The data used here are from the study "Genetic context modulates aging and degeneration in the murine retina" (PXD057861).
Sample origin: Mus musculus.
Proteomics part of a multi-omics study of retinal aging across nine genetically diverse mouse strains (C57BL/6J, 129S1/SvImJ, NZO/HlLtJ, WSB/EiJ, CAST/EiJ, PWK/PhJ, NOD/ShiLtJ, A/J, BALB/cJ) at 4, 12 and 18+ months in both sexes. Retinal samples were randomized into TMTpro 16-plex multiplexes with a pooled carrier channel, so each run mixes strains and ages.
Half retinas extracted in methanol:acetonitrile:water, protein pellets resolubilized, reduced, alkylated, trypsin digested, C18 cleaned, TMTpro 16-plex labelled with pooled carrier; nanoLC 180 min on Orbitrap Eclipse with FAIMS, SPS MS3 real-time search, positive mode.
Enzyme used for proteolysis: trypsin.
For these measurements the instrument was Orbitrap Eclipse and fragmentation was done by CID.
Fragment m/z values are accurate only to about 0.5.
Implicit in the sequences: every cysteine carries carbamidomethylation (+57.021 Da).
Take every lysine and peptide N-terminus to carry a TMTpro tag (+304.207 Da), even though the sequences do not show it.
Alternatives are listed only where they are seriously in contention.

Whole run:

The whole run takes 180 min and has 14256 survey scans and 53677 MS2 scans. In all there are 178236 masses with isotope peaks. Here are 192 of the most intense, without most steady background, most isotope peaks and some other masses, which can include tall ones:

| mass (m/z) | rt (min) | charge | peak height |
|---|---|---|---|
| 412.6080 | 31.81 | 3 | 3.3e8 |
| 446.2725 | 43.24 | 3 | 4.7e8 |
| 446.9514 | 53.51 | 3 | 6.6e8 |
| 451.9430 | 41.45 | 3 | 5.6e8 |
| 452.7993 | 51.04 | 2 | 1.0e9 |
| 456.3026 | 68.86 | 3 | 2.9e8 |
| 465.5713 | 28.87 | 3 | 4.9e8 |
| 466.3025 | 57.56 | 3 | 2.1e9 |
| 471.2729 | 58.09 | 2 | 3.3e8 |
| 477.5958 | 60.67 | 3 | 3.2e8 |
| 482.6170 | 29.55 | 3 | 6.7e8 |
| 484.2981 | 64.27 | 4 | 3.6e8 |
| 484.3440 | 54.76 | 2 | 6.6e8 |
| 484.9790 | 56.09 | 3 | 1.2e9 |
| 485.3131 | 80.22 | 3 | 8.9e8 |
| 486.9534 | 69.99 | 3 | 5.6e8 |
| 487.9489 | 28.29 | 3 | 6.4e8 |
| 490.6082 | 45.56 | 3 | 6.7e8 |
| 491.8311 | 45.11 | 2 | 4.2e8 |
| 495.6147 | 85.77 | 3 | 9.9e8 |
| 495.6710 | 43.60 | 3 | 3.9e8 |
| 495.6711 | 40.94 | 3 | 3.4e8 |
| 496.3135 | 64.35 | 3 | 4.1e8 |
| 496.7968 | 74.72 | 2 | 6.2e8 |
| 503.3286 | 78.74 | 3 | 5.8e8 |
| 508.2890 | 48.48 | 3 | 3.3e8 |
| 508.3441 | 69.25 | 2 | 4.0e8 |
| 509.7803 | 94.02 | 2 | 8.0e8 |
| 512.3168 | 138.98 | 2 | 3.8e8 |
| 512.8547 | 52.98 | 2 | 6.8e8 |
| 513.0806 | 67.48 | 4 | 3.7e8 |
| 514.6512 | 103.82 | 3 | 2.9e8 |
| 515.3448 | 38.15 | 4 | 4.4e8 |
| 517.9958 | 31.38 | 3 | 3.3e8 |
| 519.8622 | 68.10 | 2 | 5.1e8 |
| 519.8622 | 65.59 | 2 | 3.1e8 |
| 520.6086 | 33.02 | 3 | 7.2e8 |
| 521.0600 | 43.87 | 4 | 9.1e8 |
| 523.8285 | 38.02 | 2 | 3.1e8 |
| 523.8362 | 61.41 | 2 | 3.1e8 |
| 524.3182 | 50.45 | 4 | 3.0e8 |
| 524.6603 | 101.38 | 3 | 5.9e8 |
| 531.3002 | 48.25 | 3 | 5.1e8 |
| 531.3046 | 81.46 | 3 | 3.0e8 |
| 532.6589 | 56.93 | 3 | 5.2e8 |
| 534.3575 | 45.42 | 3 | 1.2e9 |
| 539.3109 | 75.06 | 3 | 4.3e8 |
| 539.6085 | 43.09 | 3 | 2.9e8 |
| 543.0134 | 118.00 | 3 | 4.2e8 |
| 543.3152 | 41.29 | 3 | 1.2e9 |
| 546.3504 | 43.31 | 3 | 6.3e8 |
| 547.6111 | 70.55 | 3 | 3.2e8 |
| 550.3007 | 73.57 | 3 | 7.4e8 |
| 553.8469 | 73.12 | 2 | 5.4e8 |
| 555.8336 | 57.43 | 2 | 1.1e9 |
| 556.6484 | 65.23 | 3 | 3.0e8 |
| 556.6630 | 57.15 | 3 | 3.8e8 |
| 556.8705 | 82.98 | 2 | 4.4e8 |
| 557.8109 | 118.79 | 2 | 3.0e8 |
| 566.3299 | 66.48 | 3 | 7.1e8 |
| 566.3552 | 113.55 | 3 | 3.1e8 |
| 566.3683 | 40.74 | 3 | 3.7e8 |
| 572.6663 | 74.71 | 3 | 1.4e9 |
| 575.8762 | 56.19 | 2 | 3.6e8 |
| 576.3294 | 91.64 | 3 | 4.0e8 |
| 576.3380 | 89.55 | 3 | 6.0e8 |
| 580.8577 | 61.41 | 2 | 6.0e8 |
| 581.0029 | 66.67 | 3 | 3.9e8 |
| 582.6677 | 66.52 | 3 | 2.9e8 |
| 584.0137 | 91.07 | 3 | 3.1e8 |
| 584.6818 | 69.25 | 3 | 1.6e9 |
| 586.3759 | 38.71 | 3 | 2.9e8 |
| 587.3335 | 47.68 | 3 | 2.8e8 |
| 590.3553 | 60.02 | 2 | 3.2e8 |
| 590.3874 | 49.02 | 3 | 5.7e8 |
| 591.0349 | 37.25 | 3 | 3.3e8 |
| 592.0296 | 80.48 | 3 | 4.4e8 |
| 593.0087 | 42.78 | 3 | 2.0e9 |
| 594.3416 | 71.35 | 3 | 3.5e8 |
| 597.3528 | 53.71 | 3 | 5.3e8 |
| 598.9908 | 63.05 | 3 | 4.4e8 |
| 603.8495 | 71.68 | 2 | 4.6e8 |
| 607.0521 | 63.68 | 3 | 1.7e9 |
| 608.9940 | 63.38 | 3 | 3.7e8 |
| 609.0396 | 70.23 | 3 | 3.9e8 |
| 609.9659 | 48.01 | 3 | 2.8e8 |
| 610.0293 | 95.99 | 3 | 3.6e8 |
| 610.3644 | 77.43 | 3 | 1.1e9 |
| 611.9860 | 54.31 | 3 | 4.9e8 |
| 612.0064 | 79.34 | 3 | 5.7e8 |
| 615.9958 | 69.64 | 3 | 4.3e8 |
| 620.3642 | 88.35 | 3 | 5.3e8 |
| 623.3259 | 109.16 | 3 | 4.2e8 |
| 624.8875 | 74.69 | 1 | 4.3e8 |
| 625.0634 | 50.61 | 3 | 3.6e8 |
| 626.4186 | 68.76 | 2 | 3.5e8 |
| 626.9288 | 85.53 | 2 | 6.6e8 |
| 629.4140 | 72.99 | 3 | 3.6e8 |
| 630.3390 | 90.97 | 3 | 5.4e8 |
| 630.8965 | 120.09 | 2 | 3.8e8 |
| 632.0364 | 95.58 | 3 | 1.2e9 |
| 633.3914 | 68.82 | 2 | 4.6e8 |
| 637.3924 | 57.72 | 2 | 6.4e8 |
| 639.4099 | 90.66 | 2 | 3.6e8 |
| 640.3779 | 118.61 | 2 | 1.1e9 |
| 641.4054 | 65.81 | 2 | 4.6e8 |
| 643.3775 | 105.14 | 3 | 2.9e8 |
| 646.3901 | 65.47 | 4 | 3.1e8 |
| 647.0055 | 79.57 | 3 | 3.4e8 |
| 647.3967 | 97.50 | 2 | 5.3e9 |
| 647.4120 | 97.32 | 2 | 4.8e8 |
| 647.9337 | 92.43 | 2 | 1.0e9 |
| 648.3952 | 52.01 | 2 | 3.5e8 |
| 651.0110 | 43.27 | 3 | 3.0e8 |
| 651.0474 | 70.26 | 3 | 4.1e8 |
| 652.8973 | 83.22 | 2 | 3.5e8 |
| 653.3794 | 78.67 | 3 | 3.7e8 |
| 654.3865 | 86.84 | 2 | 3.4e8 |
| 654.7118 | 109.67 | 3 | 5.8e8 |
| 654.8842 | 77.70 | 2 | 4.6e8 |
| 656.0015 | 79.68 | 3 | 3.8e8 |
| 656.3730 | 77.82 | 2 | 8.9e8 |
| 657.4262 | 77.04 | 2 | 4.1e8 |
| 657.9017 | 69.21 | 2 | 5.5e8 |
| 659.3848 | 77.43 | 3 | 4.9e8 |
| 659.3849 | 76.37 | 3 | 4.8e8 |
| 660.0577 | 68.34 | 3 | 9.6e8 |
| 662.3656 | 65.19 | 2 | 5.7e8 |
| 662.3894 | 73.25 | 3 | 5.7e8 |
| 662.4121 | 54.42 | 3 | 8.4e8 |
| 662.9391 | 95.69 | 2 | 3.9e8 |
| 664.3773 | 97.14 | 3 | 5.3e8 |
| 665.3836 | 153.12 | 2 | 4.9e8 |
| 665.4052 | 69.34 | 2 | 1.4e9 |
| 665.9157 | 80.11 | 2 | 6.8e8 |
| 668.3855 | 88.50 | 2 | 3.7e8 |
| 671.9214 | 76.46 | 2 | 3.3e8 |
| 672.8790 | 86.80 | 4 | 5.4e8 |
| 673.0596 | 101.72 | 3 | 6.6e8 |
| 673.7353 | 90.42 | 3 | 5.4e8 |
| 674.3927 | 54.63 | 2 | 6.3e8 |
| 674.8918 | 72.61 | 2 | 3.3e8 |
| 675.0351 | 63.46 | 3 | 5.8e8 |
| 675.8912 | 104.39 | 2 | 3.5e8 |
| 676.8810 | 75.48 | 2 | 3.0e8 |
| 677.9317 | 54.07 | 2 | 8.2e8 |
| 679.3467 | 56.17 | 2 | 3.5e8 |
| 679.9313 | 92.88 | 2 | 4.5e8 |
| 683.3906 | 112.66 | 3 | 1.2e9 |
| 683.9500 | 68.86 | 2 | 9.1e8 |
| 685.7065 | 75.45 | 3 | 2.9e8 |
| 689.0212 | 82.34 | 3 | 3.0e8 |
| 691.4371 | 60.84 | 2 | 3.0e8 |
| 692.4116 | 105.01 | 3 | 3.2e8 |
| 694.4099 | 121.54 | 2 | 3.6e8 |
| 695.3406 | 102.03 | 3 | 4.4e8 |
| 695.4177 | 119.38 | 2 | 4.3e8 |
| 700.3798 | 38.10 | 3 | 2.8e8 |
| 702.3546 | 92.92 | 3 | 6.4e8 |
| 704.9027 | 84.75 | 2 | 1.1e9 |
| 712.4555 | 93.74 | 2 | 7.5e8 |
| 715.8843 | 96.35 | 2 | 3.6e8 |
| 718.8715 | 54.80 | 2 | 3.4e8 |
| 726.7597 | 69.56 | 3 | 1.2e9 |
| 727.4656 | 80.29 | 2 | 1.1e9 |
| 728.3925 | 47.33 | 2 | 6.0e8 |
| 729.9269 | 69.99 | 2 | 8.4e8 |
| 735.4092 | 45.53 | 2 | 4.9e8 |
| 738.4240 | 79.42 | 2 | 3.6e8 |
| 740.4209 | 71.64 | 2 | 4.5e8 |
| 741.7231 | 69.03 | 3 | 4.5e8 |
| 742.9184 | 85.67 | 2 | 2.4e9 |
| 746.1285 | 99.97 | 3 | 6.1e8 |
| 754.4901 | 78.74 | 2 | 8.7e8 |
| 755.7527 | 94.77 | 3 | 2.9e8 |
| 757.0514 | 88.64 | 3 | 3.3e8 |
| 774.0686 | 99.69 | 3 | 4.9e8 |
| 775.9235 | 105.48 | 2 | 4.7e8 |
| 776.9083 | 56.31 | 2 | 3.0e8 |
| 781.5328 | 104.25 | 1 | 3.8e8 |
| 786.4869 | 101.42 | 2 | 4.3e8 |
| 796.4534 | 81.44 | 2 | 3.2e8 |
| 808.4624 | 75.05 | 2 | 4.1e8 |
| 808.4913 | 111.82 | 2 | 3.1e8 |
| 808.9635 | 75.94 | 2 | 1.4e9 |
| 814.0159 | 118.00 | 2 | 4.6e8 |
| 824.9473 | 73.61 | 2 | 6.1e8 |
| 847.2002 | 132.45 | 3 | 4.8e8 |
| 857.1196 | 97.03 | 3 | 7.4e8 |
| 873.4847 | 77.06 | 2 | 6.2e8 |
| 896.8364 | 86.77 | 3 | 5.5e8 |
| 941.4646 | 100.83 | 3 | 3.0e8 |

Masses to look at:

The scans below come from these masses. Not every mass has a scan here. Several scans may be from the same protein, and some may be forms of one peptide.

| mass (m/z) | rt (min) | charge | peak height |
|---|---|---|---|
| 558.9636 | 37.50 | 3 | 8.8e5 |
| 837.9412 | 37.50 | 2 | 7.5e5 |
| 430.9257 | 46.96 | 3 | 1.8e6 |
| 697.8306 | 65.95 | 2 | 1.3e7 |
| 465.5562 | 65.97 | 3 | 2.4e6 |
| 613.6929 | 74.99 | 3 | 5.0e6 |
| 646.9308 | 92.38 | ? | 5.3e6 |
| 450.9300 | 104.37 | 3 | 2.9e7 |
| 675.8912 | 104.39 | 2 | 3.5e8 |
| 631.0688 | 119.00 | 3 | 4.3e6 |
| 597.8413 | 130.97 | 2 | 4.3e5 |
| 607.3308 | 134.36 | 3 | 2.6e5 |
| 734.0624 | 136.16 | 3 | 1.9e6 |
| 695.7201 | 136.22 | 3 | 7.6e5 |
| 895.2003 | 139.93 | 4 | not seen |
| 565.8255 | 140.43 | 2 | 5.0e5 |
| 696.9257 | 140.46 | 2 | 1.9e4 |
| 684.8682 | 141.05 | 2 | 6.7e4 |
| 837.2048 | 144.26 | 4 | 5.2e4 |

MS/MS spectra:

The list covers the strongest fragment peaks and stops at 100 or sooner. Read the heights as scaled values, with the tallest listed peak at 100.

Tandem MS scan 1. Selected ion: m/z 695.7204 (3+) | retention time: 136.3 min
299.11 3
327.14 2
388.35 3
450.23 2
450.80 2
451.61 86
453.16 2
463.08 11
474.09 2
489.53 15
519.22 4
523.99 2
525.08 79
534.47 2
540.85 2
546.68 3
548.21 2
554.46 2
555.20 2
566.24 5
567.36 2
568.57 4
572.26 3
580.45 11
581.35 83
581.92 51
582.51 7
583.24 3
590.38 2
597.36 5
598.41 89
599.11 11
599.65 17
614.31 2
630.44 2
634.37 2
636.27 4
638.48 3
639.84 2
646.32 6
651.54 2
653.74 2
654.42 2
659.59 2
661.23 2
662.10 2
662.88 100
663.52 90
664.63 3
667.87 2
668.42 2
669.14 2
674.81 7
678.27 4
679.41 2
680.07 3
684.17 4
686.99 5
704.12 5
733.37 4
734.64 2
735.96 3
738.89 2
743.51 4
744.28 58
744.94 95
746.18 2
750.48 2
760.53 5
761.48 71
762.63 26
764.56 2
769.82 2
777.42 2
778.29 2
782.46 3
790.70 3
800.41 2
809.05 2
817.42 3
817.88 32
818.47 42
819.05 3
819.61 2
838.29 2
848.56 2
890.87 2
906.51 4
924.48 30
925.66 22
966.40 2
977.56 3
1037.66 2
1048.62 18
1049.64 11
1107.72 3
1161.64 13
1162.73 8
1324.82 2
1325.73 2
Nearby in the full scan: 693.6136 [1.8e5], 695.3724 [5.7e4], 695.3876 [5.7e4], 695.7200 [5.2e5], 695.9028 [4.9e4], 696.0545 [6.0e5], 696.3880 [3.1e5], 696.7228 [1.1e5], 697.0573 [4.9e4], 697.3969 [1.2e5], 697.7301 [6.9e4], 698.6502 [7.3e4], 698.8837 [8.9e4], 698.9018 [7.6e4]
Best match: TDIVDEAIYYFK (confidence 99%)
Source protein: Actin-related protein 2/3 complex subunit 3 (Arpc3, Q9JM76)
Fragment ions: y4++ (463.08), b6++ (489.53), b7++ (525.08), y2-H2O (580.45), b8++ (581.35), y2 (598.41), b3 (634.37), b9++ (662.88), b4 (733.37), y3-H2O (743.51), b10++ (744.28), y3 (761.48), y3 isotope (762.63), b11++ (817.88), b5 (848.56), y4-H2O (906.51), y4 (924.48), y4 isotope (925.66), b6 (977.56), b7 (1048.62), b7 isotope (1049.64), b8 (1161.64), b8 isotope (1162.73), b9 (1324.82), b9 isotope (1325.73)

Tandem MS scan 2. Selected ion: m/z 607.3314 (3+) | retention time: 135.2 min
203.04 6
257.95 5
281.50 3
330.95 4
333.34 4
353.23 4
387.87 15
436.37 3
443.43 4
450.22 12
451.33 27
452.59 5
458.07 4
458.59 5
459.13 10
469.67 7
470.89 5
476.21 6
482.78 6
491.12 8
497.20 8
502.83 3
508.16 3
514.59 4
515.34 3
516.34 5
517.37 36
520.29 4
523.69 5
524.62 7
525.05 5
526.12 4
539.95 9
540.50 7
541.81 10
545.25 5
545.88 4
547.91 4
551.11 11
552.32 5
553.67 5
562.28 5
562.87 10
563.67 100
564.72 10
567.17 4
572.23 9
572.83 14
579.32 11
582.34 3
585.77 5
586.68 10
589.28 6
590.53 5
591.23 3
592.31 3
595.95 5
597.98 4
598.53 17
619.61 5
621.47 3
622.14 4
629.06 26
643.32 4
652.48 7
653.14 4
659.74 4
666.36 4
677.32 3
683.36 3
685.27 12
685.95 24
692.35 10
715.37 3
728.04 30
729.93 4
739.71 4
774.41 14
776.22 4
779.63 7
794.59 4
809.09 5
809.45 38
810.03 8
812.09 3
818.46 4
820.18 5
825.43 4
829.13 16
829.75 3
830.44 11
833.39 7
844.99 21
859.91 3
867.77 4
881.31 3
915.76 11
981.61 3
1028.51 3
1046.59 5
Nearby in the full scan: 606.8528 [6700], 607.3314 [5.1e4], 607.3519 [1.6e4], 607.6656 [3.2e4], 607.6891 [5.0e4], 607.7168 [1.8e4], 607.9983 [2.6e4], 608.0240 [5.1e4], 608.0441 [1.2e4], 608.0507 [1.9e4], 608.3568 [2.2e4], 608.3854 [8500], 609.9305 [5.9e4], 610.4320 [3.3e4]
Best match: LVPCPPICAAAYAL (confidence 90%)
Source protein: Membrane-associated phosphatidylinositol transfer protein 1 (Pitpnm1, O35954)
Fragment ions: b4++ (387.87), b2 (517.37), b7++ (541.81), y6 (579.32), b10++ (692.35), b11++ (728.04), b4 (774.41), b12++ (809.45), b13++ (844.99), y10 (1046.59)

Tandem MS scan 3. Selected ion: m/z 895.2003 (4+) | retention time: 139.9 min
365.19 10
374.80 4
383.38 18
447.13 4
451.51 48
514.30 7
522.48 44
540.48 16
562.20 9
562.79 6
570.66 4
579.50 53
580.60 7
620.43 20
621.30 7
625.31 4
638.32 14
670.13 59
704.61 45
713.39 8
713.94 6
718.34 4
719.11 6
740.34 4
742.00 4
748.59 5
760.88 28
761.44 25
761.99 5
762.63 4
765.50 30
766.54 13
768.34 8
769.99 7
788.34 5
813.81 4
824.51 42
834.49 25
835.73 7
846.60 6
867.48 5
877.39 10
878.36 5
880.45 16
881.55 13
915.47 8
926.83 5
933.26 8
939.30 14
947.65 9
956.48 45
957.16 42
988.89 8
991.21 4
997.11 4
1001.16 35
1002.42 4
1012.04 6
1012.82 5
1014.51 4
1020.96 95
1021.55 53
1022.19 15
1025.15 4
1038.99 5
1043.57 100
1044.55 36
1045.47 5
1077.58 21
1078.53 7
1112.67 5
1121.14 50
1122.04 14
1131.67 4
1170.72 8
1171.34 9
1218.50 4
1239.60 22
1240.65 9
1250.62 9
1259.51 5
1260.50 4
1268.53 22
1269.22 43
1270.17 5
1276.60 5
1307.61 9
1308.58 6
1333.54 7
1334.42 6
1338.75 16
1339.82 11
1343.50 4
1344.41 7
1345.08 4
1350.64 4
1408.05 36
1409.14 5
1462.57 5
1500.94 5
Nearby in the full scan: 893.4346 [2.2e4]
Best match: no reliable match

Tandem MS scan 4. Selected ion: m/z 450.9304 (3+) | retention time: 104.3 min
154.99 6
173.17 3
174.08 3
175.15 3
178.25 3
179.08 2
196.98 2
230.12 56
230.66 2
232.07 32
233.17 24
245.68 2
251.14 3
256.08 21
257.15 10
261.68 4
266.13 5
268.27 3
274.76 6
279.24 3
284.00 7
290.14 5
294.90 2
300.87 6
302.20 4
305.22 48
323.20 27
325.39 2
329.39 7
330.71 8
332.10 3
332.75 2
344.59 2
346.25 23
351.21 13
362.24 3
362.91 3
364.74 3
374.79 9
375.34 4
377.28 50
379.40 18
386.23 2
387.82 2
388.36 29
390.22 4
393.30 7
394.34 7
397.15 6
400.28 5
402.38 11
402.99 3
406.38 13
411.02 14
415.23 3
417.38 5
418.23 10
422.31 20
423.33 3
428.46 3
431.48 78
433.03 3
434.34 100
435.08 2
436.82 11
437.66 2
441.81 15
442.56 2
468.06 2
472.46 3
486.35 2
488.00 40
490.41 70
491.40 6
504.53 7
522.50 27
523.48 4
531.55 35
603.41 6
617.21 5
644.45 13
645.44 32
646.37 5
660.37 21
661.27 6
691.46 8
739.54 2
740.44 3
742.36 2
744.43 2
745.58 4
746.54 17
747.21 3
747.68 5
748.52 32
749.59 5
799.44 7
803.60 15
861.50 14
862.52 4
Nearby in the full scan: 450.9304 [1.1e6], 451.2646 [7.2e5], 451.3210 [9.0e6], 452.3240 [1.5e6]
Best match: LLCGLLSDR (confidence 99%)
Source protein: Macrophage migration inhibitory factor (Mif, P34884)
Fragment ions: y1 (175.15), y2 (290.14), y6++ (330.71), b4++ (374.79), y3 (377.28), y7++ (411.02), b1 (418.23), b5-H2O++ (422.31), b5++ (431.48), b6++ (488.00), y4 (490.41), y4 isotope (491.40), b7-H2O++ (522.50), b2 or b7++ (531.55), y5 (603.41), y6 (660.37), y6 isotope (661.27), b3 (691.46), b4 (748.52), b4 isotope (749.59), b5 (861.50), b5 isotope (862.52)

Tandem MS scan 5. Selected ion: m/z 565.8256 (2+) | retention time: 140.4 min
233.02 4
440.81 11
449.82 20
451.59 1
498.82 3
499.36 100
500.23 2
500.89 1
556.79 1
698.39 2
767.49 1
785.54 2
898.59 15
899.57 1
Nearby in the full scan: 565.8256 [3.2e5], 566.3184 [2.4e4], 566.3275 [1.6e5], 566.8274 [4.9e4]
Best match: FVFSLVD (confidence 80%)
Source protein: Malate dehydrogenase, mitochondrial (Mdh2, P08249), if the peptide is right
Fragment ions: y2 (233.02), b3 (698.39), b4-H2O (767.49), b4 (785.54), b5 (898.59), b5 isotope (899.57)

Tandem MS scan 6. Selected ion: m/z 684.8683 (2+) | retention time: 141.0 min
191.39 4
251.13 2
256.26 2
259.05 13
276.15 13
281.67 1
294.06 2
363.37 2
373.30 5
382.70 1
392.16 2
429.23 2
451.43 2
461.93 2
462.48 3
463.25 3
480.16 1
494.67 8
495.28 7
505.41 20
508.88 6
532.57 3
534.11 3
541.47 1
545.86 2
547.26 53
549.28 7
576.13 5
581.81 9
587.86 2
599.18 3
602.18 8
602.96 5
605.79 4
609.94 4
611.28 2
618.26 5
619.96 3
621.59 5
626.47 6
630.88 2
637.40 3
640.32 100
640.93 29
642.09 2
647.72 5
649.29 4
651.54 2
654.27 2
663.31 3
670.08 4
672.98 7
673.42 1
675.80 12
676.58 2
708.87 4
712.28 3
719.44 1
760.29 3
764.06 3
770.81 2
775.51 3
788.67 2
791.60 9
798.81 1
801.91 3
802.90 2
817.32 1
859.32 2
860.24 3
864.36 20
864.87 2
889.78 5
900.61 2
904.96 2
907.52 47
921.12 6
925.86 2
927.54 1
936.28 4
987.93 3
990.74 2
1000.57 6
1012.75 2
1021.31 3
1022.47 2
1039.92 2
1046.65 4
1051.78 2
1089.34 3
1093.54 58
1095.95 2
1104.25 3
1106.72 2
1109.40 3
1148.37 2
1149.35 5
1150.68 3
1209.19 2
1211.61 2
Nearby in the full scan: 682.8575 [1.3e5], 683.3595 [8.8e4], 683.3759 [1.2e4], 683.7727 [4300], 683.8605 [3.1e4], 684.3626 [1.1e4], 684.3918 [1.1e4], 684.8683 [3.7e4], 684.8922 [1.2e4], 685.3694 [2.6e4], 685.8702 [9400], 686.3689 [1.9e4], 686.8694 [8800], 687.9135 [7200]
Best match: SIPASFWWA (confidence 99%)
Source protein: Potassium voltage-gated channel subfamily B member 1 (Kcnb1, Q03717) (or a close relative)
Fragment ions: y2-NH3 (259.05), y2 (276.15), b1 (392.16), b2 (505.41), precursor-H2O++ (675.80), b5 (760.29), y7 (864.36), b6 (907.52), b7 (1093.54)

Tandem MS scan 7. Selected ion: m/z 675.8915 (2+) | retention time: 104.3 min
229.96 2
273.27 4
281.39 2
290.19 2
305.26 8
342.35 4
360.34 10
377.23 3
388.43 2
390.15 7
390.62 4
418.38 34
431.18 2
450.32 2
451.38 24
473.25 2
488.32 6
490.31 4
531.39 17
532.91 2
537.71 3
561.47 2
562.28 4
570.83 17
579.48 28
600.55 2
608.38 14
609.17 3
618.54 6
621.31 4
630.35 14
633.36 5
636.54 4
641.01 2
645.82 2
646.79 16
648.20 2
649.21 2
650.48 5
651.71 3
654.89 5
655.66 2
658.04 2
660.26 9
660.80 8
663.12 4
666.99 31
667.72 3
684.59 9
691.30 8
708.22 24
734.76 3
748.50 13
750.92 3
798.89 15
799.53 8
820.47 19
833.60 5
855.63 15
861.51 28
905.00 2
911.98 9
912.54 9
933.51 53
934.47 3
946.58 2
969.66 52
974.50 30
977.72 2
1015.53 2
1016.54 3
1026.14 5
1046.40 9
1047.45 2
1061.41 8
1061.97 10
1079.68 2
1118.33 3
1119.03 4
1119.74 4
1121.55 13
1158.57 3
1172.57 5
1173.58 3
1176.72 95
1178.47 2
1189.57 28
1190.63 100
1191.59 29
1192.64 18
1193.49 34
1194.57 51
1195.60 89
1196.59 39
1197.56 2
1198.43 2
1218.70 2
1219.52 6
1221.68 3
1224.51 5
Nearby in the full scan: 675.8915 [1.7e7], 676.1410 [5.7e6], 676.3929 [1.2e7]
Same neutral mass as scan 4, in a different charge state and at about the same time. Shared peaks include scan 4's b1, b4, b5, y2, y3, y4 and y6.
Best match: LLCGLLSDR (confidence 99%)
Source protein: Macrophage migration inhibitory factor (Mif, P34884)
Fragment ions: y2 (290.19), y3 (377.23), b1 (418.38), y4-NH3 (473.25), y4 (490.31), b2 (531.39), y6 (660.26), precursor-H2O++ (666.99), b4 (748.50), y7 (820.47), b5 (861.51), y8 (933.51), y8 isotope (934.47), a6 (946.58), b6 (974.50), b8 (1176.72)

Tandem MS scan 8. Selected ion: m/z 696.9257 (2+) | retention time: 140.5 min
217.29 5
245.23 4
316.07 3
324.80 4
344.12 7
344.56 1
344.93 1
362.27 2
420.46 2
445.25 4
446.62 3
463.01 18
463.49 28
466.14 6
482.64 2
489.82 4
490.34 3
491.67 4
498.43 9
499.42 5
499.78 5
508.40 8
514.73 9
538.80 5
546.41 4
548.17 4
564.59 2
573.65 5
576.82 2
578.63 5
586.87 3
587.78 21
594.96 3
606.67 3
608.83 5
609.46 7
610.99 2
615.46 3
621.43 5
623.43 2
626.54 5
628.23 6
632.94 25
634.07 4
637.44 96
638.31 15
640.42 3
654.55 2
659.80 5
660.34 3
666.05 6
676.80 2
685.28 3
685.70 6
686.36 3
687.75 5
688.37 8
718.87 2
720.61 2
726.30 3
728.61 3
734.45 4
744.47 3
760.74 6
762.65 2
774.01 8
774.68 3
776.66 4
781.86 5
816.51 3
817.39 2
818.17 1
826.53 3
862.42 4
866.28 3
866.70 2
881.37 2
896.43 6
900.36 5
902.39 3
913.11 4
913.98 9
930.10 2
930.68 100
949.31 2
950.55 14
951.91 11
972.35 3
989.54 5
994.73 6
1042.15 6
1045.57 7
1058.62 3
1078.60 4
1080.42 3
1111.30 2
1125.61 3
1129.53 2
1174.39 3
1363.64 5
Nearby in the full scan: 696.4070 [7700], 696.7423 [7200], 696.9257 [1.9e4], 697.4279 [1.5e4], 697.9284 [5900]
Best match: VAALTGLPFVT (confidence 99%)
Source protein: Fumarate hydratase, mitochondrial (Fh, P97807)
Fragment ions: y4-H2O (445.25), y4 (463.49), b3 (546.41), y7 (734.45), y9-H2O (900.36), b7 (930.68), y10 (989.54)

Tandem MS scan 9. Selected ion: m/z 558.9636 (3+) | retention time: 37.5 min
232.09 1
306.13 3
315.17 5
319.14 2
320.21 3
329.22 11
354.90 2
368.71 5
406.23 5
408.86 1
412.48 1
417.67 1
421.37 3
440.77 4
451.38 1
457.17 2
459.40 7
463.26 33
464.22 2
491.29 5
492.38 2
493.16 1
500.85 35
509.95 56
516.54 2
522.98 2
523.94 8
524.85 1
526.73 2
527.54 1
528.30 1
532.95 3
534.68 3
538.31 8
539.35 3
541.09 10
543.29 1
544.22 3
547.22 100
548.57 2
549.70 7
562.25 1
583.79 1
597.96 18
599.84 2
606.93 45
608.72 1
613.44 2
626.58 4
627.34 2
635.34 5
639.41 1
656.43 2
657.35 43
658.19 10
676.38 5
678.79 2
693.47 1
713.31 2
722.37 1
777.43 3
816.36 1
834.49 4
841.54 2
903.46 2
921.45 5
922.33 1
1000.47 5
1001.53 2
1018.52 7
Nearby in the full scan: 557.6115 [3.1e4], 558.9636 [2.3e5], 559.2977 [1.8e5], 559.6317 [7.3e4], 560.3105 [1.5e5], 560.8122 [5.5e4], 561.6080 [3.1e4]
Best match: PGPTPSGTNVGSSGR (confidence 99%)
Source protein: Protein transport protein Sec61 subunit beta (Sec61b, Q9CQS8)
Fragment ions: y3 (319.14), b4++ (329.22), y4 (406.23), b7-H2O++ (440.77), b2 (459.40), y5 (463.26), y5 isotope (464.22), b8-H2O++ (491.29), y11++ (509.95), b3-H2O (538.31), b3-H2O isotope (539.35), y6-H2O (544.22), b10-H2O++ (597.96), y13-H2O++ (599.84), b10++ (606.93), b11++ (635.34), b4 (657.35), b4 isotope (658.19), y7 (676.38), b12++ (678.79), y8 (777.43), y9 (834.49), b6 (841.54), y10 (921.45), y10 isotope (922.33), y11-H2O (1000.47), y11-H2O isotope (1001.53), y11 (1018.52)

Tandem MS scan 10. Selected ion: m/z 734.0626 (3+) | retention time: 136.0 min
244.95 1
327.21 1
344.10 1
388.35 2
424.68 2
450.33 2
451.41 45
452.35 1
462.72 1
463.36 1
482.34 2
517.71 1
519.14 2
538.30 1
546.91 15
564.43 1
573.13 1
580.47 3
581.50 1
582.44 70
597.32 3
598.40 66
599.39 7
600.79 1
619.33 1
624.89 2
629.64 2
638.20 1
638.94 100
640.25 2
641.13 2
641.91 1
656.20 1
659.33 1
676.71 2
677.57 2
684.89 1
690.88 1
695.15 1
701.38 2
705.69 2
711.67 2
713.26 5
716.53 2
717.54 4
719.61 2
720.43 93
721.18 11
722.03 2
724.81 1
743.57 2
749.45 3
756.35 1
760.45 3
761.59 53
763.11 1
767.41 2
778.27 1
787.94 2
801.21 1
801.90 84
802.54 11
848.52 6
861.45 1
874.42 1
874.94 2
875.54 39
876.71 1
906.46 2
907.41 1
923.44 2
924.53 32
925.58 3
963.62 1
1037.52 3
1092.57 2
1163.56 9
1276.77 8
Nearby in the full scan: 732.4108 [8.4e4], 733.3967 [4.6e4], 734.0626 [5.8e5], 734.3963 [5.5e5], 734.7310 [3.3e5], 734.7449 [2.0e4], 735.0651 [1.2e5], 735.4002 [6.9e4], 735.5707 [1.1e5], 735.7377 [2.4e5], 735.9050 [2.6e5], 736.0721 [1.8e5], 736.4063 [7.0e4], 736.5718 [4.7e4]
Relative to scan 1, the neutral mass is about 115.03 Da heavier. Shared peaks include that scan's y2, y3 and y4. Moved by the same mass, divided by the ion's charge: that scan's b3 to 749.45 (b4 here), b4 to 848.52 (b5 here), b6++ to 546.91 (b7++ here), b7 to 1163.56 (b8 here), b7++ to 582.44 (b8++ here).
Best match: DTDIVDEAIYYFK (confidence 99%)
Source protein: Actin-related protein 2/3 complex subunit 3 (Arpc3, Q9JM76)
Fragment ions: y1 (451.41), y1 isotope (452.35), b6++ (482.34), b7++ (546.91), y2-H2O (580.47), y2-H2O isotope (581.50), b8++ (582.44), y2 (598.40), y2 isotope (599.39), b9++ (638.94), y9-H2O++ (717.54), b10++ (720.43), y3-H2O (743.57), b4 (749.45), y3 (761.59), b11++ (801.90), b5 (848.52), b12++ (875.54), y4-H2O (906.46), y4-H2O isotope (907.41), y4 (924.53), y4 isotope (925.58), y5 (1037.52), b8 (1163.56), b9 (1276.77)

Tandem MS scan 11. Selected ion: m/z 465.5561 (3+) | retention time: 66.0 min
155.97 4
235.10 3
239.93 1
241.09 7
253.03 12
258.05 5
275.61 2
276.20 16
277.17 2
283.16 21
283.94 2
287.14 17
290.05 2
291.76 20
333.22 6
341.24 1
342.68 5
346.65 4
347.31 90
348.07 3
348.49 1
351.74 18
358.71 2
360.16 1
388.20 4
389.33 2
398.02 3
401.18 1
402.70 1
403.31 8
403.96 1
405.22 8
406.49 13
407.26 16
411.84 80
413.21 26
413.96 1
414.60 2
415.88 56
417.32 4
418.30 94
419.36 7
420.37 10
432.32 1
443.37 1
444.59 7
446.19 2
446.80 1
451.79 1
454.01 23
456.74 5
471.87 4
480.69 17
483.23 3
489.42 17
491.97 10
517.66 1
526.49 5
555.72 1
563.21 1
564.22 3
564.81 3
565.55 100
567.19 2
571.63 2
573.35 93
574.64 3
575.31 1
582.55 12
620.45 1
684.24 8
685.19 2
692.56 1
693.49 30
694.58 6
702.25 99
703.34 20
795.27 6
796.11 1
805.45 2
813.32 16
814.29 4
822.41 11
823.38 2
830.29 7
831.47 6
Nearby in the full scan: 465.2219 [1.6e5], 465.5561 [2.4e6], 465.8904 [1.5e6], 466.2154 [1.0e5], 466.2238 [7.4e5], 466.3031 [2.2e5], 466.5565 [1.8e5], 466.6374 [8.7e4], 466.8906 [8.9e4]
Best match: LFQECCPH (confidence 99%)
Source protein: Heterogeneous nuclear ribonucleoprotein K (Hnrnpk, P61979)
Fragment ions: y1 (155.97), y2-H2O (235.10), y2 (253.03), y4++ (287.14), b3++ (347.31), y5++ (351.74), b4++ (411.84), y3 (413.21), y6++ (415.88), b1 (418.30), b1 isotope (419.36), y7++ (489.42), b5++ (491.97), b2 (565.55), y4 (573.35), y5-H2O (684.24), y5-H2O isotope (685.19), b3 (693.49), b3 isotope (694.58), y5 (702.25), y5 isotope (703.34), y6-NH3 (813.32), y6-NH3 isotope (814.29), b4 (822.41), b4 isotope (823.38), y6 (830.29)

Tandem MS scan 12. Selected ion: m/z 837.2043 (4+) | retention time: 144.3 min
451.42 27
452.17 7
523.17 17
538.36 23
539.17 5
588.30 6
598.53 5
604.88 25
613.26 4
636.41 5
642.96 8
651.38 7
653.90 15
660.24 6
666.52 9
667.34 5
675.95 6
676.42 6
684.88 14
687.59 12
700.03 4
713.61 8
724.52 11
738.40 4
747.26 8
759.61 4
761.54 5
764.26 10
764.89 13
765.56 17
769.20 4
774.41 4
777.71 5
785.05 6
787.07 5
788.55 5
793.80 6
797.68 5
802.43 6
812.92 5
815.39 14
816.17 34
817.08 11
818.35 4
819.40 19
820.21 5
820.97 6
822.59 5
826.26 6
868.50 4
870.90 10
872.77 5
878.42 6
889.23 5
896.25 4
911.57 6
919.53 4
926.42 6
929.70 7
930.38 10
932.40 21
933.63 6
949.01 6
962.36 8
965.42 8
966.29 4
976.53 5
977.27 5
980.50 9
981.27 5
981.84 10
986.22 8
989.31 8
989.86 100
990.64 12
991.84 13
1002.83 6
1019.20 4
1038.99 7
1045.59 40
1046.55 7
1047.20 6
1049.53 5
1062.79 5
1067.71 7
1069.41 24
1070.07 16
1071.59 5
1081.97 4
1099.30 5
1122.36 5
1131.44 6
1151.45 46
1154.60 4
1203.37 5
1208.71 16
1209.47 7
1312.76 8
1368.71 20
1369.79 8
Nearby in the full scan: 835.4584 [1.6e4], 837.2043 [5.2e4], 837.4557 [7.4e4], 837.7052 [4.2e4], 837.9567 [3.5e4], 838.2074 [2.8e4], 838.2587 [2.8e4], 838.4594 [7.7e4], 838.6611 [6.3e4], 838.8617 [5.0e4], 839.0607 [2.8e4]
Best match: GILNDDIYCPPETAVLLASYAVQSK (confidence 90%)
Source protein: Moesin (Msn, P26041)
Fragment ions: y1 (451.42), y2 (538.36), y2 isotope (539.17), b3 (588.30), b8++ (604.88), y3 (666.52), y4 (765.56), b6 or b14++ (932.40), y16++ (989.86), b7 (1045.59), b7 isotope (1046.55), y17++ (1070.07), y18++ (1151.45), b8 (1208.71), b9 (1368.71), b9 isotope (1369.79)

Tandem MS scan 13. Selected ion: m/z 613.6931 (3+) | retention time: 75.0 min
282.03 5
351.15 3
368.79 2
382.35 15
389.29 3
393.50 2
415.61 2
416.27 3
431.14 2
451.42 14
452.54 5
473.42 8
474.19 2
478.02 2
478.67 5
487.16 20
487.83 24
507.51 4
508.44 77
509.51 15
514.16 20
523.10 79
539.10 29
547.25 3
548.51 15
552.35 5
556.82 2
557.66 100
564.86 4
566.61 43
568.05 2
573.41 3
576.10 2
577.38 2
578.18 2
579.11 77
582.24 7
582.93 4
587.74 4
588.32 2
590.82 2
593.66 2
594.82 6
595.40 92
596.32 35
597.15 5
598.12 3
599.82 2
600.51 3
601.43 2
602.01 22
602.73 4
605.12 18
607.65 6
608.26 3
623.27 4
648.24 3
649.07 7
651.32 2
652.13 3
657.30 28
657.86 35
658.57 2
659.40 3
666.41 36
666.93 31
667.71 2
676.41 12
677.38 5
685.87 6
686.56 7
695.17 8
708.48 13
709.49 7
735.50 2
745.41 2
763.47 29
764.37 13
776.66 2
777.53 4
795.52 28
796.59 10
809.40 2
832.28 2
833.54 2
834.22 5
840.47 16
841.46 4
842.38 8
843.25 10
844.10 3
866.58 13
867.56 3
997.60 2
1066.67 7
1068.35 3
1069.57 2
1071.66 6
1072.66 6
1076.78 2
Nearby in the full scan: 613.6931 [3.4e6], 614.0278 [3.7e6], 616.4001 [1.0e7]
Best match: FSHSPLASLSGK (confidence 99%)
Source protein: Potassium voltage-gated channel subfamily B member 1 (Kcnb1, Q03717)
Fragment ions: b4++ (382.35), y1 (451.42), y1 isotope (452.54), b6++ (487.16), y2 (508.44), y2 isotope (509.51), b7++ (523.10), y8++ (539.10), b8++ (566.61), y3-H2O (577.38), y3 (595.40), y3 isotope (596.32), b10++ (666.41), b3 (676.41), b3 isotope (677.38), b11++ (695.17), y4 (708.48), y4 isotope (709.49), b4-H2O (745.41), b4 (763.47), b4 isotope (764.37), y5-H2O (777.53), y5 (795.52), y5 isotope (796.59), y6 (866.58), y6 isotope (867.56), y8 (1076.78)

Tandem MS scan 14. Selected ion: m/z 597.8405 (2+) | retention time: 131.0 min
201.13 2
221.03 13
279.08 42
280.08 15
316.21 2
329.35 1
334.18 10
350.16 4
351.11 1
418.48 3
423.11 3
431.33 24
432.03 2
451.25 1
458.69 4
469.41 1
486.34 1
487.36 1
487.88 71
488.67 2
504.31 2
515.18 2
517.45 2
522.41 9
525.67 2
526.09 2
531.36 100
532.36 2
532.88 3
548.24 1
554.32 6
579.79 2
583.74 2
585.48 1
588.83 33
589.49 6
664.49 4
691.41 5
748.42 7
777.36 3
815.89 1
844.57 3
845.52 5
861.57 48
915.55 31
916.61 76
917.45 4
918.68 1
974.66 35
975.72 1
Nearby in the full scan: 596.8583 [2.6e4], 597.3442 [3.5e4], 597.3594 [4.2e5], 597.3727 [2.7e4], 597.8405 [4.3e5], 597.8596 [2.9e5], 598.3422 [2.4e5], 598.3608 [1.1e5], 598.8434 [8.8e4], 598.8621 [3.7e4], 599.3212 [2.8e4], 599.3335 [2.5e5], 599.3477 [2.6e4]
Relative to scan 7, this peptide measures about 156.10 Da lighter. Recurring here: scan 7's b1, b2, b4, b5 and b6. Moved by the same mass: that scan's y3 to 221.03 (y2 here), y4 to 334.18 (y3 here), y6 to 504.31 (y5 here), y8 to 777.36 (y7 here).
Best match: LLCGLLSD (confidence 99%)
Source protein: Macrophage migration inhibitory factor (Mif, P34884)
Fragment ions: y2 (221.03), y3 (334.18), b1 (418.48), y5 (504.31), b2 (531.36), b2 isotope (532.36), precursor-H2O++ (588.83), b3 (691.41), b4 (748.42), y7 (777.36), b5 (861.57), b6 (974.66), b6 isotope (975.72)

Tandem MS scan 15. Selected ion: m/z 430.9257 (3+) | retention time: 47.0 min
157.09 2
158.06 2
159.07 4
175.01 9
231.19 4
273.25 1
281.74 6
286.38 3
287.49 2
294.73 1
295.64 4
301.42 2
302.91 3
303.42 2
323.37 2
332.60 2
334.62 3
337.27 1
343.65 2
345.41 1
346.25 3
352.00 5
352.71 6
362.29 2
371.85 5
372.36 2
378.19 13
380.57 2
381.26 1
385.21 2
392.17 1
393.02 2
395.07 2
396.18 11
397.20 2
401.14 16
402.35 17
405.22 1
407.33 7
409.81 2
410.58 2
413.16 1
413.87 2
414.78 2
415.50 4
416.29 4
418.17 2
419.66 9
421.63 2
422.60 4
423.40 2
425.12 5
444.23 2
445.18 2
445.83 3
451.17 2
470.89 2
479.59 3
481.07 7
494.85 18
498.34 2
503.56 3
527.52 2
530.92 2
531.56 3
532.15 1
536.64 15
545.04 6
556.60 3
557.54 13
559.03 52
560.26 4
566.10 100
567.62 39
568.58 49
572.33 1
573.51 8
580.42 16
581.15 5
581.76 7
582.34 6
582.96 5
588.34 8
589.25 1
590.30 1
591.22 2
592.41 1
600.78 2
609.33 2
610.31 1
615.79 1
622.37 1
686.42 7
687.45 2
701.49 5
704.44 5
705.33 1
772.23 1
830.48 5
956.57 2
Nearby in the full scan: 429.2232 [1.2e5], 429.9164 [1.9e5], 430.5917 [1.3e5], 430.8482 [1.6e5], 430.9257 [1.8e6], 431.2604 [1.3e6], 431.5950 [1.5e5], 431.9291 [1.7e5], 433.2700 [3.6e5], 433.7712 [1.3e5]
Best match: RELWVQR (confidence 90%); alternatively RELERQR (confidence 5%)
Source protein: Ubiquitin-fold modifier-conjugating enzyme 1 (Ufc1, Q9CR09)
Fragment ions (first sequence): immonium W (159.07), y1 (175.01), y3 (402.35), b5++ (494.85), b6++ (559.03), b2-NH3 (573.51), y4 (588.34), y4 isotope (589.25), b3-NH3 (686.42), b3-NH3 isotope (687.45), y5 (701.49), y6 (830.48)

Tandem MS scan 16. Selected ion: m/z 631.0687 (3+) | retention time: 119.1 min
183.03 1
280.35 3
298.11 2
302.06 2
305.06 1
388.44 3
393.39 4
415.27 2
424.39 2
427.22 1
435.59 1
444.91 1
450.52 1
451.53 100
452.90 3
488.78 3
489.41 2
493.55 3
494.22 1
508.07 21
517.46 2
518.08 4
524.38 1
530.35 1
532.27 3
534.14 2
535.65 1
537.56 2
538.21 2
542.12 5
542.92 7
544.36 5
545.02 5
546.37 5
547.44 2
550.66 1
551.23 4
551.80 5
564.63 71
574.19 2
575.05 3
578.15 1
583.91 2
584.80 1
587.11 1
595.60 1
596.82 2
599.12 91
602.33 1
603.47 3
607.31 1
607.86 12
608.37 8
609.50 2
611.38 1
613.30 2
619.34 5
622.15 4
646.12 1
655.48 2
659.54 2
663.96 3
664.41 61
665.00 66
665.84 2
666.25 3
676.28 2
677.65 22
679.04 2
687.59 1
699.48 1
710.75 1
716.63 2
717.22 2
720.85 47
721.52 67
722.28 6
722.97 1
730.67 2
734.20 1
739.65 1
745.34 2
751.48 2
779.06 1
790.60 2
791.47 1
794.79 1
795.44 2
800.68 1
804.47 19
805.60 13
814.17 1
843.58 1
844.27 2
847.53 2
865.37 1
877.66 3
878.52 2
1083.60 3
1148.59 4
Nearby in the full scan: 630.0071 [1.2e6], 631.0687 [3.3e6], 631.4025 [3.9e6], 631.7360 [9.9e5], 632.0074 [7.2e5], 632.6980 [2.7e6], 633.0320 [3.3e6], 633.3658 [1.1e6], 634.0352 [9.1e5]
Best match: SGGIGQPLSLLLK (confidence 99%)
Source protein: Malate dehydrogenase, mitochondrial (Mdh2, P08249)
Fragment ions: y1 or b7++ (451.53), b8++ (508.07), y2 (564.63), b10-H2O++ (599.12), b10++ (607.86), b11++ (664.41), y3 (677.65), b12++ (720.85), y4 (790.60), y4 isotope (791.47), b6 (804.47), y5 (877.66), y5 isotope (878.52)

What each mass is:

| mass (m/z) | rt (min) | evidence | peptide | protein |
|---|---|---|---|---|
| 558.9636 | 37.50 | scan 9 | PGPTPSGTNVGSSGR | Sec61b |
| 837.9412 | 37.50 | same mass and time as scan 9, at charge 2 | PGPTPSGTNVGSSGR | Sec61b |
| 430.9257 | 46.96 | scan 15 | RELWVQR | Ufc1 |
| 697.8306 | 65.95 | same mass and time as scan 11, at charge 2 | LFQECCPH | Hnrnpk |
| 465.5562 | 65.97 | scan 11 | LFQECCPH | Hnrnpk |
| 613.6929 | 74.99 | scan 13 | FSHSPLASLSGK | Kcnb1 |
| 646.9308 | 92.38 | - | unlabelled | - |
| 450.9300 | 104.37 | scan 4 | LLCGLLSDR | Mif |
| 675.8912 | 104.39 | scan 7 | LLCGLLSDR | Mif |
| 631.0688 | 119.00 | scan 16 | SGGIGQPLSLLLK | Mdh2 |
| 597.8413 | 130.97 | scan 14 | LLCGLLSD | Mif |
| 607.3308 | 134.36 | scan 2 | LVPCPPICAAAYAL | Pitpnm1 |
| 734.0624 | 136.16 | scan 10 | DTDIVDEAIYYFK | Arpc3 |
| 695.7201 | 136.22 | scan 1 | TDIVDEAIYYFK | Arpc3 |
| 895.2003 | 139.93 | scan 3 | unlabelled | - |
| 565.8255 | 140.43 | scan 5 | FVFSLVD (uncertain) | Mdh2, if the peptide is right |
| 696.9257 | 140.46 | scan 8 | VAALTGLPFVT | Fh |
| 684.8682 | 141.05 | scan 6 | SIPASFWWA | Kcnb1 (or a close relative) |
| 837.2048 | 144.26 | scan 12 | GILNDDIYCPPETAVLLASYAVQSK | Msn |

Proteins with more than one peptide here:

- Scans 1 and 10: 2 peptides of Actin-related protein 2/3 complex subunit 3 (Arpc3, Q9JM76). These scans cover residues 38-50 of its 178 residues.
- Scans 4, 7 and 14: 2 peptides of Macrophage migration inhibitory factor (Mif, P34884). These scans cover residues 79-87 of its 115 residues.
- Scans 6 and 13: 2 peptides of Potassium voltage-gated channel subfamily B member 1 (Kcnb1, Q03717). These scans cover residues 363-371 and 604-615 of its 857 residues. 1 of the peptides could also come from a close relative.